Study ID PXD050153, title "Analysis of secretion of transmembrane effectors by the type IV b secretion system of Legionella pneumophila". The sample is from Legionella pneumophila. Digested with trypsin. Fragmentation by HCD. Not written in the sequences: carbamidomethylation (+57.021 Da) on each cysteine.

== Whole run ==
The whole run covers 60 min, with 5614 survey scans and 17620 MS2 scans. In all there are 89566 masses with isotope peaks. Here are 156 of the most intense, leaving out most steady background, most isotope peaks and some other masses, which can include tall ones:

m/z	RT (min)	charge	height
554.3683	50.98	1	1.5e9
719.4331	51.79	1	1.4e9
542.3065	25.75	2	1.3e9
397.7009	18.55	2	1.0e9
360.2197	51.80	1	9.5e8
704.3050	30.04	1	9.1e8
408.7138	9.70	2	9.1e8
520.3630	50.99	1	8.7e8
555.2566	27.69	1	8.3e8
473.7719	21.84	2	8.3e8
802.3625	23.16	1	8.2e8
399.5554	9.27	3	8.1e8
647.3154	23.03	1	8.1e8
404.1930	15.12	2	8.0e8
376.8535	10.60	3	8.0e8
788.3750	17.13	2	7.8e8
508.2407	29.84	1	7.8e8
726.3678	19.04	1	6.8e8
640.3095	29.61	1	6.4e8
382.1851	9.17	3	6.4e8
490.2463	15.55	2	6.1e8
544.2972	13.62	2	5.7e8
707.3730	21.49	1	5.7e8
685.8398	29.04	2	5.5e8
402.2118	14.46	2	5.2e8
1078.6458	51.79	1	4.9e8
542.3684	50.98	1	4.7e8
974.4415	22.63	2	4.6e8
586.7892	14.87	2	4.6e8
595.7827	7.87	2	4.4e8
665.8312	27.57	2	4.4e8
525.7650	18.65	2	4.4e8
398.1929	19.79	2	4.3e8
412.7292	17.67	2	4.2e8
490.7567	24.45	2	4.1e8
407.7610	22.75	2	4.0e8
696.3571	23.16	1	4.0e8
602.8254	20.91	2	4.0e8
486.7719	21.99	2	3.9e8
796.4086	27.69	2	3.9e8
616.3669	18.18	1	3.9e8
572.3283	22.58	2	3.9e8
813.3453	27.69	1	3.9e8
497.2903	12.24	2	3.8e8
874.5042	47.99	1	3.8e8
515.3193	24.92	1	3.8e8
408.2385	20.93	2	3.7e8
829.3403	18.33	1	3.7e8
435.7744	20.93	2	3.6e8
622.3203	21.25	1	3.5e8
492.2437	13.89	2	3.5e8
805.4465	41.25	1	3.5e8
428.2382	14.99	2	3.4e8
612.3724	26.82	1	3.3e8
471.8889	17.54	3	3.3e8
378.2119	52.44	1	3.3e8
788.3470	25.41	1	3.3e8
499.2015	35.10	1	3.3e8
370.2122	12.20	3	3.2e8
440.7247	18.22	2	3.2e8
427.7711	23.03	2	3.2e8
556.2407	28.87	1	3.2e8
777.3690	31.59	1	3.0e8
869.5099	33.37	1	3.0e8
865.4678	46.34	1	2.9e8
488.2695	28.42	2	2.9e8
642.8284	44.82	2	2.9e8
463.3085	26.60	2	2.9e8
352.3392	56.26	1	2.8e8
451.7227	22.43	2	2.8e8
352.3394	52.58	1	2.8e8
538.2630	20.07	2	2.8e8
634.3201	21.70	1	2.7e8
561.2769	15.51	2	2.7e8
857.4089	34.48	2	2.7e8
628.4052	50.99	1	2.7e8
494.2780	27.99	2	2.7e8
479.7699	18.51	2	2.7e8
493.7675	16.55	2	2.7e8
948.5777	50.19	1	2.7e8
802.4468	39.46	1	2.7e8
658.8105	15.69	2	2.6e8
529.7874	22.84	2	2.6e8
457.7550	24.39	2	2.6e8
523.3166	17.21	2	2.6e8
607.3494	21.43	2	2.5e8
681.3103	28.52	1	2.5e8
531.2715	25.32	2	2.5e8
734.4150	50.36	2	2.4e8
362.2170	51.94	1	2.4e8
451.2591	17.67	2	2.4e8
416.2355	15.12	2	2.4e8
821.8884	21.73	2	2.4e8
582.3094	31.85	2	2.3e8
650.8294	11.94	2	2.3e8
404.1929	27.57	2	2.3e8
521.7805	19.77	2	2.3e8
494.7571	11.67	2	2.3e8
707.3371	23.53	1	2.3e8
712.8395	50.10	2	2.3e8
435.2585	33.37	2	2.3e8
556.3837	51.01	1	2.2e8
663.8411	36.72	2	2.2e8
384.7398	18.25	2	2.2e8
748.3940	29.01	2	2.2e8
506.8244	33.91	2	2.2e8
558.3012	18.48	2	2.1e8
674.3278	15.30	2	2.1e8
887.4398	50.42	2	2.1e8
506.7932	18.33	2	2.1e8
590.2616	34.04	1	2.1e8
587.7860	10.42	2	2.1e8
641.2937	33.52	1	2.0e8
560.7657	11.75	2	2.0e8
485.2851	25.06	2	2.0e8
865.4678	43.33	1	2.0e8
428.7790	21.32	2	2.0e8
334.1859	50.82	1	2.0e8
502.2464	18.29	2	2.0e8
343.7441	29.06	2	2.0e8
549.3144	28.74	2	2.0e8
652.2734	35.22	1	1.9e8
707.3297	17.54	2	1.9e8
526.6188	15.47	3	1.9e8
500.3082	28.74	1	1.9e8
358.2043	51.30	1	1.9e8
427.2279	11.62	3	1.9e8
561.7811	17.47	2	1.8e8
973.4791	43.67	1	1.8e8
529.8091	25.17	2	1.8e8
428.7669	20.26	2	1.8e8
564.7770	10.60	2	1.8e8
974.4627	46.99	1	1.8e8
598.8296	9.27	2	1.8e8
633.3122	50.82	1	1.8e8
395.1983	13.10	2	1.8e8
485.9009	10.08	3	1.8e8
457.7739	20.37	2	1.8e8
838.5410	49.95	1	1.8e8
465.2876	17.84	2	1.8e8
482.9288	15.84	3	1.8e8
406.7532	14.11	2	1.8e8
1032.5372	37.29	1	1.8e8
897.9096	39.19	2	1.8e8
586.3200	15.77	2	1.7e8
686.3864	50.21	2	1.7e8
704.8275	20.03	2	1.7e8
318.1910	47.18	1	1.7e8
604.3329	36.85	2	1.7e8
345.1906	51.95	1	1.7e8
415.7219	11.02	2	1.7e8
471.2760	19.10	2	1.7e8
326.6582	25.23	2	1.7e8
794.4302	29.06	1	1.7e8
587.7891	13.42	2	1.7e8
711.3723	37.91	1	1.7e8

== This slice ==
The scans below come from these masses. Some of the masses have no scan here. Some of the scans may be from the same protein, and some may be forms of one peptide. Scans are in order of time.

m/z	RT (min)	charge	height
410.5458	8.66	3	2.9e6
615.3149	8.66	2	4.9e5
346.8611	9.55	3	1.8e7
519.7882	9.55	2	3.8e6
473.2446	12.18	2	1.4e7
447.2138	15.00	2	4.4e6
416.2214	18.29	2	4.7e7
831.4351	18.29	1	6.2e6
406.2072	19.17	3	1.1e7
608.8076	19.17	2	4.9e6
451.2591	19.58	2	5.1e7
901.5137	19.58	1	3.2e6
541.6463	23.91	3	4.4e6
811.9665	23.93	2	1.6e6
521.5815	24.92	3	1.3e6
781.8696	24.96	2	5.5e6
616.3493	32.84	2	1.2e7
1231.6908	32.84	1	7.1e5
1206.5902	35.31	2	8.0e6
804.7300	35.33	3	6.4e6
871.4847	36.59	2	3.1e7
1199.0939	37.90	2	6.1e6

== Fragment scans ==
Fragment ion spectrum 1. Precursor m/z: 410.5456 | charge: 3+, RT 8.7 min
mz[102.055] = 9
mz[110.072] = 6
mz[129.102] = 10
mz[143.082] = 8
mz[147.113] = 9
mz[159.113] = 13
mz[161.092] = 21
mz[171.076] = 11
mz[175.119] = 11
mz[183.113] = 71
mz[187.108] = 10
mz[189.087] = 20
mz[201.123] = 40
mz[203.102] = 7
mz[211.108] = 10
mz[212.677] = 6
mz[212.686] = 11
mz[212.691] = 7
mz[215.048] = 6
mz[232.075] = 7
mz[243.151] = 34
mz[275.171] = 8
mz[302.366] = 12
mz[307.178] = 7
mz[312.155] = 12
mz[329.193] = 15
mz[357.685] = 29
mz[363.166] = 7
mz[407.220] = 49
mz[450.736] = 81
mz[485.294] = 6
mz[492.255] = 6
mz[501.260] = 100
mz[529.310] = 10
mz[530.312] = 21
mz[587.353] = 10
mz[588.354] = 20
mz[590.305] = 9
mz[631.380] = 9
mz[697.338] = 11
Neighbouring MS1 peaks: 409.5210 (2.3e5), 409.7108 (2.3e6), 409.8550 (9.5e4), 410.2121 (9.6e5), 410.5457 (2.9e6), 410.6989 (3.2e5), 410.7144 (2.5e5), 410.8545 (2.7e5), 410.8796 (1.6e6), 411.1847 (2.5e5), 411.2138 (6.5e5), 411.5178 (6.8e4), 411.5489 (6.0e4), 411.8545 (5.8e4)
Assigned peaks:
175.119: y_1 +R
329.193: y_3 +PG
485.294: y_4 +R
243.151: y_4^2
357.685: y_6^2 +ND
407.220: y_7^2 +V
450.736: y_8^2 +S
501.260: y_9^2 +T
697.338: y_6-NH3
492.255: y_9-H2O^2
211.108: b_2-H2O
312.155: b_3-H2O
102.055: a_1
201.123: a_2
159.113: internal-SV-CO
161.092: internal-TS-CO
171.076: internal-TS-H2O
187.108: internal-SV
189.087: internal-TS
Leading candidate: EVTSVNDRPGR [0.99]

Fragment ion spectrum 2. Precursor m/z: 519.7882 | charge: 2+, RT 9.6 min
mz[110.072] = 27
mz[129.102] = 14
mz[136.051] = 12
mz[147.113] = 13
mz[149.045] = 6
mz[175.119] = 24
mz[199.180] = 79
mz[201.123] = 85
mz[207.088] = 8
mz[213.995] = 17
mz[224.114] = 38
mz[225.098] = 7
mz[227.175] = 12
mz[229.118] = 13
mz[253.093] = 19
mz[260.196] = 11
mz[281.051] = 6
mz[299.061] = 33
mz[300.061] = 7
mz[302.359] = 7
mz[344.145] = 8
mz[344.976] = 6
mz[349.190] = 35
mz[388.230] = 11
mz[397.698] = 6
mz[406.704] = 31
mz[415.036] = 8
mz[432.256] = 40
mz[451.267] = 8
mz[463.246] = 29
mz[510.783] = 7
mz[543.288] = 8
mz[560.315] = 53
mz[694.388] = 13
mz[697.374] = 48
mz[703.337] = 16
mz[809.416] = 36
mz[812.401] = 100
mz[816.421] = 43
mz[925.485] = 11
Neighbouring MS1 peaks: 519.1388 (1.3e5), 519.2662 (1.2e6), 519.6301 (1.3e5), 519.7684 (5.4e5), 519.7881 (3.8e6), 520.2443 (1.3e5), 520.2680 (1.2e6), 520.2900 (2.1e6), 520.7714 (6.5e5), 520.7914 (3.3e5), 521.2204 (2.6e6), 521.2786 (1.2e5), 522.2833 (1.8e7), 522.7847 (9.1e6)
Assigned peaks:
175.119: y_1 +R
432.256: y_4 +GSI
560.315: y_5 +Q
697.374: y_6 +H
349.190: y_6^2
812.401: y_7 +D
406.704: y_7^2
925.485: y_8 +I
463.246: y_8^2
227.175: b_2 +II
543.288: y_5-NH3
397.698: y_7-H2O^2
199.180: a_2
510.783: p-H2O^2
201.123: internal-SI
225.098: internal-DH-CO
229.118: internal-ID
253.093: internal-DH
110.072: H immonium
Leading candidate: IIDHQGSIR [0.99]

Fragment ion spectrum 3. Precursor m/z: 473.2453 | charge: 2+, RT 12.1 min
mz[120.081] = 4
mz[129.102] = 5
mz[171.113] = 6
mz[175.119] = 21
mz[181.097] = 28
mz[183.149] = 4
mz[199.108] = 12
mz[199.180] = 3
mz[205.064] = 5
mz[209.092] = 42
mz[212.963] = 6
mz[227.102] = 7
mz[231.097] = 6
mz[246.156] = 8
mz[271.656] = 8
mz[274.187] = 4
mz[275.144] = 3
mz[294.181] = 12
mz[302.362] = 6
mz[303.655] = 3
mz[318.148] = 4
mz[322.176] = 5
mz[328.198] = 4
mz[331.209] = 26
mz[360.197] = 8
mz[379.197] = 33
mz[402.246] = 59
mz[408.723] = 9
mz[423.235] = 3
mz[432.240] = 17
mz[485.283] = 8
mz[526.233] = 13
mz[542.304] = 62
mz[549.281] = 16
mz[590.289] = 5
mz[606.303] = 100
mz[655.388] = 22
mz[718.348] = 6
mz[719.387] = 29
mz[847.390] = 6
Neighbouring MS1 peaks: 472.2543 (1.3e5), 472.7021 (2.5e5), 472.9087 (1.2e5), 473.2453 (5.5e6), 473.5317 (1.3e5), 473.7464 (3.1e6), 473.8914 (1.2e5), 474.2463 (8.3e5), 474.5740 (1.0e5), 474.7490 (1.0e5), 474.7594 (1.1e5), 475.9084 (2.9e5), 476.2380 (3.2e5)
Assigned peaks:
175.119: y_1 +R
274.187: y_2 +V
331.209: y_3 +G
402.246: y_4 +A
549.281: y_5 +M[+15.9949]
275.144: y_5^2
606.303: y_6 +G
303.655: y_6^2
719.387: y_7 +I
360.197: y_7^2
408.723: y_8^2 +P
227.102: b_2 +EP
485.283: y_5-CH4SO
542.304: y_6-CH4SO
271.656: y_6-CH4SO^2
655.388: y_7-CH4SO
328.198: y_7-CH4SO^2
209.092: b_2-H2O
322.176: b_3-H2O
379.197: b_4-H2O
526.233: b_5-H2O
199.108: a_2
171.113: internal-IG
205.064: internal-GM[+15.9949]
318.148: internal-IGM[+15.9949]
Leading candidate: EPIGM[+15.9949]AGVR [0.99]

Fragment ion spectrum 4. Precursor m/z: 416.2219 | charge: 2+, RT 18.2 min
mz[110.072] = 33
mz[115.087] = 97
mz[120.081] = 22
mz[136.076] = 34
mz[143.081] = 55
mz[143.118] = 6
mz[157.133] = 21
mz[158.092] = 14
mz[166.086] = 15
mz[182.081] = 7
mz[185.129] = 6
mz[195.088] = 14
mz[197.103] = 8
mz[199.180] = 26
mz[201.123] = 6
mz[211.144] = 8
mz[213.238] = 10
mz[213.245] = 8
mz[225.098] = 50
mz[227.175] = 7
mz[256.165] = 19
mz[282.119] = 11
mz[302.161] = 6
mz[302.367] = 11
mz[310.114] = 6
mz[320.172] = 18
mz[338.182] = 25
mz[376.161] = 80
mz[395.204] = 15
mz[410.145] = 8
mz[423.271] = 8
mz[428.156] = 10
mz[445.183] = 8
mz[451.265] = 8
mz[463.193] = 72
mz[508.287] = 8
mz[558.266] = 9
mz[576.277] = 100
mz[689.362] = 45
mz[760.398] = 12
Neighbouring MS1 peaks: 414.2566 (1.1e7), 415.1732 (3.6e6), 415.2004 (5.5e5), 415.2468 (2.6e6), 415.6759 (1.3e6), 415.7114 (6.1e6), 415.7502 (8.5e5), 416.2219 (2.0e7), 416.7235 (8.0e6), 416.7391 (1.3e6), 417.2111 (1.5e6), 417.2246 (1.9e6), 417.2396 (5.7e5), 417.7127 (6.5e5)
Assigned peaks:
182.081: y_1 +Y
376.161: y_3 +HG
463.193: y_4 +S
576.277: y_5 +L
689.362: y_6 +I
760.398: y_7 +A
143.081: b_2 +AA
256.165: b_3 +I
445.183: y_4-H2O
558.266: y_5-H2O
115.087: a_2
157.133: internal-AI-CO
185.129: internal-AI
195.088: internal-HG
197.103: internal-SH-CO
199.180: internal-IL-CO
201.123: internal-LS
225.098: internal-SH
227.175: internal-IL
282.119: internal-SHG
320.172: internal-LSH-H2O
338.182: internal-LSH
395.204: internal-LSHG
451.265: internal-ILSH
110.072: H immonium
136.076: Y immonium
Leading candidate: AAILSHGY [0.99]

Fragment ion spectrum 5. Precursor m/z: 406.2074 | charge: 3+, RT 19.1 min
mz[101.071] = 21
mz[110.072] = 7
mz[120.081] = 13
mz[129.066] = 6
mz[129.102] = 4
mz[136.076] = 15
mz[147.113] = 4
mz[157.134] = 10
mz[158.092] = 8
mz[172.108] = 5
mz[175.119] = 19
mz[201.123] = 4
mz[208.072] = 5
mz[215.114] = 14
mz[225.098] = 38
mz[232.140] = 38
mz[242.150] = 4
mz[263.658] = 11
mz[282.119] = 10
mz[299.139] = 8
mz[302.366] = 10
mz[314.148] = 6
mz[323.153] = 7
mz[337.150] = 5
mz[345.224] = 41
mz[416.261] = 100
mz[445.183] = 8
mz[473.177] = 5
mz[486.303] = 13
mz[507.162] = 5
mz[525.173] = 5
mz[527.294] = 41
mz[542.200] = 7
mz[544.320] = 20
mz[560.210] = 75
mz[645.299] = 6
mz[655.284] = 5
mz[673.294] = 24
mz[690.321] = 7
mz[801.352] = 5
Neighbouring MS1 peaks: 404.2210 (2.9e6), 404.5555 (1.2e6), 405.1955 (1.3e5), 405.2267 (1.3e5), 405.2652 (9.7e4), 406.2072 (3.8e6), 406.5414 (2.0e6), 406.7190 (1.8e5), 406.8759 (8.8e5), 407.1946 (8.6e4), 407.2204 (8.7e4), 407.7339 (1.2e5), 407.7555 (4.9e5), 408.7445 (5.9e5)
Assigned peaks:
175.119: y_1 +R
232.140: y_2 +G
345.224: y_3 +I
416.261: y_4 +A
544.320: y_5 +Q
225.098: b_2 +SH
282.119: b_3 +G
445.183: b_4 +Y
560.210: b_5 +D
673.294: b_6 +L
337.150: b_6^2
801.352: b_7 +Q
158.092: y_1-NH3
215.114: y_2-NH3
527.294: y_5-NH3
542.200: b_5-H2O
655.284: b_6-H2O
645.299: a_6
242.150: internal-LQ
473.177: internal-HGYD
101.071: Q immonium
110.072: H immonium
136.076: Y immonium
Leading candidate: SHGYDLQAIGR [0.99]

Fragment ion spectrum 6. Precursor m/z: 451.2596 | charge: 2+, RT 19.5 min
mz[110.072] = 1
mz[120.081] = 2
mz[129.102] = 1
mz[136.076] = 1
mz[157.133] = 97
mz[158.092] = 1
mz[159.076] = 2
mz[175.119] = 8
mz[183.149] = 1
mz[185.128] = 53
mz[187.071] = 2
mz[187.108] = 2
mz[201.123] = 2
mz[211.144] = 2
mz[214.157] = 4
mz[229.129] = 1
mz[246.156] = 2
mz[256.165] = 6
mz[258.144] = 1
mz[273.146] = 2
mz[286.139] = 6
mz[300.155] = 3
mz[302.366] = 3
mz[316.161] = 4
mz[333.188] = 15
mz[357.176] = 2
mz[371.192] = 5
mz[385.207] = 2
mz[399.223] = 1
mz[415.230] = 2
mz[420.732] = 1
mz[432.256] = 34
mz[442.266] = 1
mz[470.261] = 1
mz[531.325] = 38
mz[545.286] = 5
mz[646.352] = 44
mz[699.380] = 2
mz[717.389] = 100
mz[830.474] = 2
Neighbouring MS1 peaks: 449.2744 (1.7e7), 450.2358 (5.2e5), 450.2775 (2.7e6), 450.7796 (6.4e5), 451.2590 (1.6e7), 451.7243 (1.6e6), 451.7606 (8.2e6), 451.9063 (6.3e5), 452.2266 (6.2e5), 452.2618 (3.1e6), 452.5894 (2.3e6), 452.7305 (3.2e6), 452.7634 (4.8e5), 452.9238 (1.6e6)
Assigned peaks:
175.119: y_1 +R
246.156: y_2 +A
333.188: y_3 +S
432.256: y_4 +V
531.325: y_5 +V
646.352: y_6 +D
717.389: y_7 +A
830.474: y_8 +L
185.128: b_2 +AL
256.165: b_3 +A
371.192: b_4 +D
470.261: b_5 +V
158.092: y_1-NH3
229.129: y_2-NH3
316.161: y_3-NH3
415.230: y_4-NH3
699.380: y_7-H2O
157.133: a_2
442.266: a_5
159.076: internal-SA
187.071: internal-AD
187.108: internal-VS
258.144: internal-VSA
286.139: internal-ADV
300.155: internal-LAD
385.207: internal-ADVV
399.223: internal-LADV
Leading candidate: ALADVVSAR [0.99]

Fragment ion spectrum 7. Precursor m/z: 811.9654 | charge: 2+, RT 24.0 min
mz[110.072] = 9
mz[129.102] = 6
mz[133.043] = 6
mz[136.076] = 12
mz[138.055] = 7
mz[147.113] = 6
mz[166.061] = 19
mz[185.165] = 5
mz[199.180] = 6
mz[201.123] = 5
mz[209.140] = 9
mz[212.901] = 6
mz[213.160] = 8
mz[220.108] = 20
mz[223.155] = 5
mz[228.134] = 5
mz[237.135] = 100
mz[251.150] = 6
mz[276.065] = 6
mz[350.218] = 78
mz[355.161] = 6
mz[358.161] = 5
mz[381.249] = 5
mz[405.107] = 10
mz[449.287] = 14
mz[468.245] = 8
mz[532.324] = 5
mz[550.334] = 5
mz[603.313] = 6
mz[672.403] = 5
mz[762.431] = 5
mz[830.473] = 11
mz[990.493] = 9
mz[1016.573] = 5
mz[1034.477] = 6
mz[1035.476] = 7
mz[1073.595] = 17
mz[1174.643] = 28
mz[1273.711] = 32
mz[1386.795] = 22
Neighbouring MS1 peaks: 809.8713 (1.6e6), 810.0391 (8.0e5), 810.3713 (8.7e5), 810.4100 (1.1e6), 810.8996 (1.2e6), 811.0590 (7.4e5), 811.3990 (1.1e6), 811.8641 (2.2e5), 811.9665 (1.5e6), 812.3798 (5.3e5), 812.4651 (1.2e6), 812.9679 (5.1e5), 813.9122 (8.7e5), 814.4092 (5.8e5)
Assigned peaks:
147.113: y_1 +K
672.403: y_6
830.473: y_8 +SA
1016.573: y_10 +SV
1073.595: y_11 +G
1174.643: y_12 +T
1273.711: y_13 +V
1386.795: y_14 +I
762.431: y_15^2 +H
237.135: b_2 +VH
350.218: b_3 +I
449.287: b_4 +V
550.334: b_5 +T
129.102: y_1-H2O
532.324: b_5-H2O
209.140: a_2
185.165: internal-IV-CO
201.123: internal-VT
213.160: internal-IV
223.155: internal-HI-CO
228.134: internal-NI
251.150: internal-HI
110.072: H immonium
Leading candidate: VHIVTGSVSAAQNIVK [0.99]

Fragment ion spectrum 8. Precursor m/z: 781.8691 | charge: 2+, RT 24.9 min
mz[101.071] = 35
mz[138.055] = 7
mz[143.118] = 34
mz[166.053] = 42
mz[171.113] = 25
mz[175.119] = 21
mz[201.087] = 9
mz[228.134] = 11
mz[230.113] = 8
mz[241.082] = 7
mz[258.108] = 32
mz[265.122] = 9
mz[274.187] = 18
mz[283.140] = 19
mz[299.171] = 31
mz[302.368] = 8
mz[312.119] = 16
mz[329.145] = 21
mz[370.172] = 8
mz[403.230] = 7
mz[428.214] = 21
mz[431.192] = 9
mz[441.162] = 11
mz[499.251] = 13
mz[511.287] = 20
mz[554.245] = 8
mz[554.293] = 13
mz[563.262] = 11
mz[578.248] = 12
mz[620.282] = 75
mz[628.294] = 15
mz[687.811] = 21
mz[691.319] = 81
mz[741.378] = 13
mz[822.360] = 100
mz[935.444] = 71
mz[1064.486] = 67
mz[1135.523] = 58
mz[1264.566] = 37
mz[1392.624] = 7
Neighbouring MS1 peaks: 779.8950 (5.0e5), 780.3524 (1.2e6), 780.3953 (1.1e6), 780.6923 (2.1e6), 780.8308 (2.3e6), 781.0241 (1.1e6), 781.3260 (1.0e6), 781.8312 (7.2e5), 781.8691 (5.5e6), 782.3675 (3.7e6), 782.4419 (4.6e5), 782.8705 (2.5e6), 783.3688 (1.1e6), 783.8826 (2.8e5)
Assigned peaks:
175.119: y_1 +R
274.187: y_2 +V
403.230: y_3 +E
563.262: y_4 +C
620.282: y_5 +G
691.319: y_6 +A
822.360: y_7 +M
935.444: y_8 +L
1064.486: y_9 +E
1135.523: y_10 +A
1264.566: y_11 +E
1392.624: y_12 +Q
171.113: b_2 +AV
299.171: b_3 +Q
428.214: b_4 +E
499.251: b_5 +A
628.294: b_6 +E
741.378: b_7 +L
687.811: y_12-H2O^2
143.118: a_2
201.087: internal-EA
228.134: internal-VQ
230.113: internal-QE-CO
258.108: internal-QE
329.145: internal-QEA
101.071: Q immonium
Leading candidate: AVQEAELMAGCEVR [0.99]

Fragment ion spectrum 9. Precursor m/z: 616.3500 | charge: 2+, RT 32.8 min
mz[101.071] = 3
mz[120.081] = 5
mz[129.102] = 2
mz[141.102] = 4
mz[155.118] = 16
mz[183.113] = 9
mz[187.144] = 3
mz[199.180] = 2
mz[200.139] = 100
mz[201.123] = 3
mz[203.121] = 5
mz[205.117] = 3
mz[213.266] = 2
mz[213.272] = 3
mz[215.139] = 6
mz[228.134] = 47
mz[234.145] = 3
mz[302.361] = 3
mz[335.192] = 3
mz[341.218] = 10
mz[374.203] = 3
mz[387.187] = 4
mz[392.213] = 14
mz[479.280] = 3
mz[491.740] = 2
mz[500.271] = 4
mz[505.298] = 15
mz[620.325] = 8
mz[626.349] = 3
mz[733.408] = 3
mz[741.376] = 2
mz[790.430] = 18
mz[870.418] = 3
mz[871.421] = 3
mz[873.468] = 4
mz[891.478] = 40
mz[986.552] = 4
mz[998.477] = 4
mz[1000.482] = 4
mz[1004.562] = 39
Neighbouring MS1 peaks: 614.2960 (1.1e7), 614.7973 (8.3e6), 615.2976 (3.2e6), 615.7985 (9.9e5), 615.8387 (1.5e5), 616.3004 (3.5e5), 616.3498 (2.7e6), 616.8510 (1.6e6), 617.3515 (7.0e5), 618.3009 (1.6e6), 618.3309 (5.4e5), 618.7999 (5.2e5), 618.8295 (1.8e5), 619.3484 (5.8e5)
Assigned peaks:
234.145: y_2 +SK
335.192: y_3 +T
392.213: y_4 +G
505.298: y_5 +I
620.325: y_6 +D
733.408: y_7 +L
790.430: y_8 +G
891.478: y_9 +T
1004.562: y_10 +I
228.134: b_2 +NI
341.218: b_3 +I
129.102: y_1-H2O
374.203: y_4-H2O
873.468: y_9-H2O
986.552: y_10-H2O
200.139: a_2
187.144: internal-IT-CO
215.139: internal-IT
387.187: internal-TGLD
Leading candidate: NIITGLDIGTSK [0.99]

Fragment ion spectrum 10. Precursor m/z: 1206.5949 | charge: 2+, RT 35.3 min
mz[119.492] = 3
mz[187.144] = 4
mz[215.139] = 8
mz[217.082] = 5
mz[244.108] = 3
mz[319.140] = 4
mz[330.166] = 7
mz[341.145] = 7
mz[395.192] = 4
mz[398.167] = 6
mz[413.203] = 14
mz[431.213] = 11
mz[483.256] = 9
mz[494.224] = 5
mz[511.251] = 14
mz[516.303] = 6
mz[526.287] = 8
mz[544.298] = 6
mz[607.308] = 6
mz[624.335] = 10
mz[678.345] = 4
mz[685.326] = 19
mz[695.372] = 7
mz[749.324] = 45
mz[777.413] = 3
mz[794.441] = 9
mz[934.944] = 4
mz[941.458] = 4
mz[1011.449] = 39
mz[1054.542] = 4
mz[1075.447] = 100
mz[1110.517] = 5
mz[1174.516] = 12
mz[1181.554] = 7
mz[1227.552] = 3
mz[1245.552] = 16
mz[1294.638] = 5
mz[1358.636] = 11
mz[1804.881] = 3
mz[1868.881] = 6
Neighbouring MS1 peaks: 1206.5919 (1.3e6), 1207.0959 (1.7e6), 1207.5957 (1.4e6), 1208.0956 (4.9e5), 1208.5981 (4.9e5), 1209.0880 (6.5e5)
Assigned peaks:
749.324: y_6
1075.447: y_9 +PND
1174.516: y_10 +V
1245.552: y_11 +A
1358.636: y_12 +I
1868.881: y_17
934.944: y_17^2
215.139: b_2 +TL
431.213: b_4 +SE
544.298: b_5 +L
941.458: b_9
1054.542: b_10 +I
685.326: y_6-CH4SO
1011.449: y_9-CH4SO
1110.517: y_10-CH4SO
1181.554: y_11-CH4SO
1227.552: y_11-H2O
1294.638: y_12-CH4SO
1804.881: y_17-CH4SO
413.203: b_4-H2O
526.287: b_5-H2O
187.144: a_2
516.303: a_5
217.082: internal-SE
330.166: internal-LSE
341.145: internal-PEN
398.167: internal-PENG
511.251: internal-PENGI
624.335: internal-PENGII
Leading candidate: TLSELPENGIIAVPNDPSNEM[+15.9949]R [0.45]; alternatively TLSELPENGLIAVPNDPSNEM[+15.9949]R [0.45]
Mass alone cannot separate the I and L versions.

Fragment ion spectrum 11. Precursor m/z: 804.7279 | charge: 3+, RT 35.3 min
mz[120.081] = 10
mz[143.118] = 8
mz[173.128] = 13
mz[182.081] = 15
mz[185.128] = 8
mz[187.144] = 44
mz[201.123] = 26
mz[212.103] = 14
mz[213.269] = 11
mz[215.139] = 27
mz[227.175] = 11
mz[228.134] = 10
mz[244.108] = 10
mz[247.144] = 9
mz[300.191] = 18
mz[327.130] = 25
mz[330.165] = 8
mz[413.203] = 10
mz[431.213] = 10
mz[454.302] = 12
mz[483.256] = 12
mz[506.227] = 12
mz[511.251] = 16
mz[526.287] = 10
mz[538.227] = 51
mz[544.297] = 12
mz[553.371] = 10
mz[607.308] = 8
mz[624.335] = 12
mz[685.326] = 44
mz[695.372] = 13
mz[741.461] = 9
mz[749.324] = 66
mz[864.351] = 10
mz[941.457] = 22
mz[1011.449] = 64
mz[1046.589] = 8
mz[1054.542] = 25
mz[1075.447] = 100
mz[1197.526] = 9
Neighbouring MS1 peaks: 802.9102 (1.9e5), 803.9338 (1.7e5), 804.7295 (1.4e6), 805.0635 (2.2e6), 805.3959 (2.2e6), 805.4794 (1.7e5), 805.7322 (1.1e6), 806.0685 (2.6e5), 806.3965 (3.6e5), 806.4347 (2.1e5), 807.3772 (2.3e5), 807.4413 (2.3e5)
Assigned peaks:
749.324: y_6
864.351: y_7 +D
1075.447: y_9 +PN
538.227: y_9^2
215.139: b_2 +TL
431.213: b_4 +SE
544.297: b_5 +L
941.457: b_9
1054.542: b_10 +I
685.326: y_6-CH4SO
1011.449: y_9-CH4SO
506.227: y_9-CH4SO^2
413.203: b_4-H2O
526.287: b_5-H2O
187.144: a_2
173.128: internal-LS-CO
185.128: internal-IA
201.123: internal-LS
212.103: internal-PN
227.175: internal-II
327.130: internal-PND
330.165: internal-LSE
511.251: internal-PENGI
624.335: internal-PENGII
Leading candidate: TLSELPENGIIAVPNDPSNEM[+15.9949]R [0.45]; alternatively TLSELPENGLIAVPNDPSNEM[+15.9949]R [0.45]
Mass alone cannot separate the I and L versions.

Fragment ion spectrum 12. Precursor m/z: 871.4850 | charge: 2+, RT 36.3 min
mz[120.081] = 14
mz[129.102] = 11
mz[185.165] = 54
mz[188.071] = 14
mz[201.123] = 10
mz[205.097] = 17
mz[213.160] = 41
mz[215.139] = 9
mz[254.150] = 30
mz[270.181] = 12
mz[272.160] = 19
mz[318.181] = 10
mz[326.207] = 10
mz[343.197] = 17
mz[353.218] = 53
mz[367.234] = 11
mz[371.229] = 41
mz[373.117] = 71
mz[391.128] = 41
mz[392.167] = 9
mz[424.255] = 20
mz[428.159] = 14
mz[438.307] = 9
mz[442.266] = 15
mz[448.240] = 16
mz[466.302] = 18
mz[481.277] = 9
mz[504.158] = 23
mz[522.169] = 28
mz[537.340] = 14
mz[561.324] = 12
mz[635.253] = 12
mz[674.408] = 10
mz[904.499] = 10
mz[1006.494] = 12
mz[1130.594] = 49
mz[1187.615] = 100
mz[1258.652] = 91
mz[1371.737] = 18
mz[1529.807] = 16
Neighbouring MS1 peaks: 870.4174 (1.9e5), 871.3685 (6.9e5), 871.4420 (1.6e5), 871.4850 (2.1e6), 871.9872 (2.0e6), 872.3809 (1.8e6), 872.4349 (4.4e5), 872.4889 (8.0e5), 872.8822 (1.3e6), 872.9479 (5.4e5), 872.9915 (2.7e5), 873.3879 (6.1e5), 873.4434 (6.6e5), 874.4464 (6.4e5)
Assigned peaks:
448.240: y_4
561.324: y_5 +I
674.408: y_6 +L
904.499: y_8 +TE
1130.594: y_10 +PE
1187.615: y_11 +G
1258.652: y_12 +A
1371.737: y_13 +I
1529.807: y_15 +GT
213.160: b_2 +VI
270.181: b_3 +G
371.229: b_4 +T
129.102: y_1-H2O
201.123: y_2-NH3
353.218: b_4-H2O
466.302: b_5-H2O
537.340: b_6-H2O
185.165: a_2
215.139: internal-TI
254.150: internal-IGT-H2O
272.160: internal-IGT
343.197: internal-GTIA
Leading candidate: VIGTIAGPETELIETAK [0.99]

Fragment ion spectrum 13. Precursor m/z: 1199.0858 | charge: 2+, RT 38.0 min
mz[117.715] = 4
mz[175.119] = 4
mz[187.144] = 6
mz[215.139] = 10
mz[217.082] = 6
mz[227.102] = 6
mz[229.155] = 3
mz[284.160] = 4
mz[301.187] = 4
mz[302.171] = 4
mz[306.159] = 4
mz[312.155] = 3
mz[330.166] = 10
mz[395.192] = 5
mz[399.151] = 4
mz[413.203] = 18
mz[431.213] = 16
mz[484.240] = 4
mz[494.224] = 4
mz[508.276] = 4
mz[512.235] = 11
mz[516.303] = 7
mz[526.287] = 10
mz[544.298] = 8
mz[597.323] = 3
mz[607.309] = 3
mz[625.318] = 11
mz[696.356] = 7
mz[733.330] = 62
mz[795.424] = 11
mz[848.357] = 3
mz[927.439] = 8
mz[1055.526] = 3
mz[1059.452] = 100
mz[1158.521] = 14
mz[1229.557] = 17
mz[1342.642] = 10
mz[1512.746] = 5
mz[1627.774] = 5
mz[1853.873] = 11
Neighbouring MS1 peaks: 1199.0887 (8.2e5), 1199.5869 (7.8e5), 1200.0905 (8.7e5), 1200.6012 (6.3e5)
Assigned peaks:
175.119: y_1 +R
306.159: y_2 +M
733.330: y_6
848.357: y_7 +D
1059.452: y_9 +PN
1158.521: y_10 +V
1229.557: y_11 +A
1342.642: y_12 +I
1512.746: y_14 +GI
1627.774: y_15 +N[+0.9840]
1853.873: y_17 +PE
927.439: y_17^2
215.139: b_2 +TL
302.171: b_3 +S
431.213: b_4 +E
544.298: b_5 +L
1055.526: b_10
284.160: b_3-H2O
413.203: b_4-H2O
526.287: b_5-H2O
187.144: a_2
516.303: a_5
217.082: internal-SE
227.102: internal-PE
312.155: internal-LSE-H2O
330.166: internal-LSE
399.151: internal-PEN[+0.9840]G
512.235: internal-PEN[+0.9840]GI
625.318: internal-PEN[+0.9840]GII
Leading candidate: TLSELPEN[+0.9840]GIIAVPNDPSNEMR [0.50]; alternatively TLSELPEN[+0.9840]GLIAVPNDPSNEMR [0.50]
Mass alone cannot separate the I and L versions.

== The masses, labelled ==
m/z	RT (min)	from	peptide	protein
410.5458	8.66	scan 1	EVTSVNDRPGR	ftsA
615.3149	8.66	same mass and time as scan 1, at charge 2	EVTSVNDRPGR	ftsA
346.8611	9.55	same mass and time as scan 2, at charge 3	IIDHQGSIR	ftsA
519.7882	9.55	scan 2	IIDHQGSIR	ftsA
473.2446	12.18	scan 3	EPIGM[+15.9949]AGVR	ftsA
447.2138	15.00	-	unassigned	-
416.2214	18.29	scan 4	AAILSHGY	MetQ/NlpA family lipoprotein (A0A2S6EYH5)
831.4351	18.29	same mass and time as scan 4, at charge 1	AAILSHGY	MetQ/NlpA family lipoprotein (A0A2S6EYH5)
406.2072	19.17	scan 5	SHGYDLQAIGR	MetQ/NlpA family lipoprotein (A0A2S6EYH5)
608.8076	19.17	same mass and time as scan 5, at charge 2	SHGYDLQAIGR	MetQ/NlpA family lipoprotein (A0A2S6EYH5)
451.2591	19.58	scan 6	ALADVVSAR	ftsA
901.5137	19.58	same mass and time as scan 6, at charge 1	ALADVVSAR	ftsA
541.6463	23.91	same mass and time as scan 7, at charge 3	VHIVTGSVSAAQNIVK	ftsA
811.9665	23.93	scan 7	VHIVTGSVSAAQNIVK	ftsA
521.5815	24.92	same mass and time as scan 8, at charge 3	AVQEAELMAGCEVR	ftsA
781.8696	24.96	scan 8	AVQEAELMAGCEVR	ftsA
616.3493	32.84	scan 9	NIITGLDIGTSK	ftsA
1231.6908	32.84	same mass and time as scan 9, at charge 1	NIITGLDIGTSK	ftsA
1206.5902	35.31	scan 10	TLSELPENGIIAVPNDPSNEM[+15.9949]R (I or L uncertain)	MetQ/NlpA family lipoprotein (A0A2S6EYH5)
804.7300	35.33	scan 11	TLSELPENGIIAVPNDPSNEM[+15.9949]R (I or L uncertain)	MetQ/NlpA family lipoprotein (A0A2S6EYH5)
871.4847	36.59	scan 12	VIGTIAGPETELIETAK	MetQ/NlpA family lipoprotein (A0A2S6EYH5)
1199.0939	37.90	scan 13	TLSELPEN[+0.9840]GIIAVPNDPSNEMR (I or L uncertain)	MetQ/NlpA family lipoprotein (A0A2S6EYH5)

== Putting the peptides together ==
- Scans 1, 2, 3, 6, 7, 8 and 9: 7 peptides of Cell division protein FtsA (ftsA, A0AAN5P865). These scans cover residues 8-19, 64-77, 136-153, 158-173, 276-286 and 292-300 of its 412 residues.
- Scans 4, 5, 10, 11, 12 and 13: 4 peptides of MetQ/NlpA family lipoprotein (C3928_09225, A0A2S6EYH5). These scans cover residues 30-46, 90-104 and 119-140 of its 263 residues.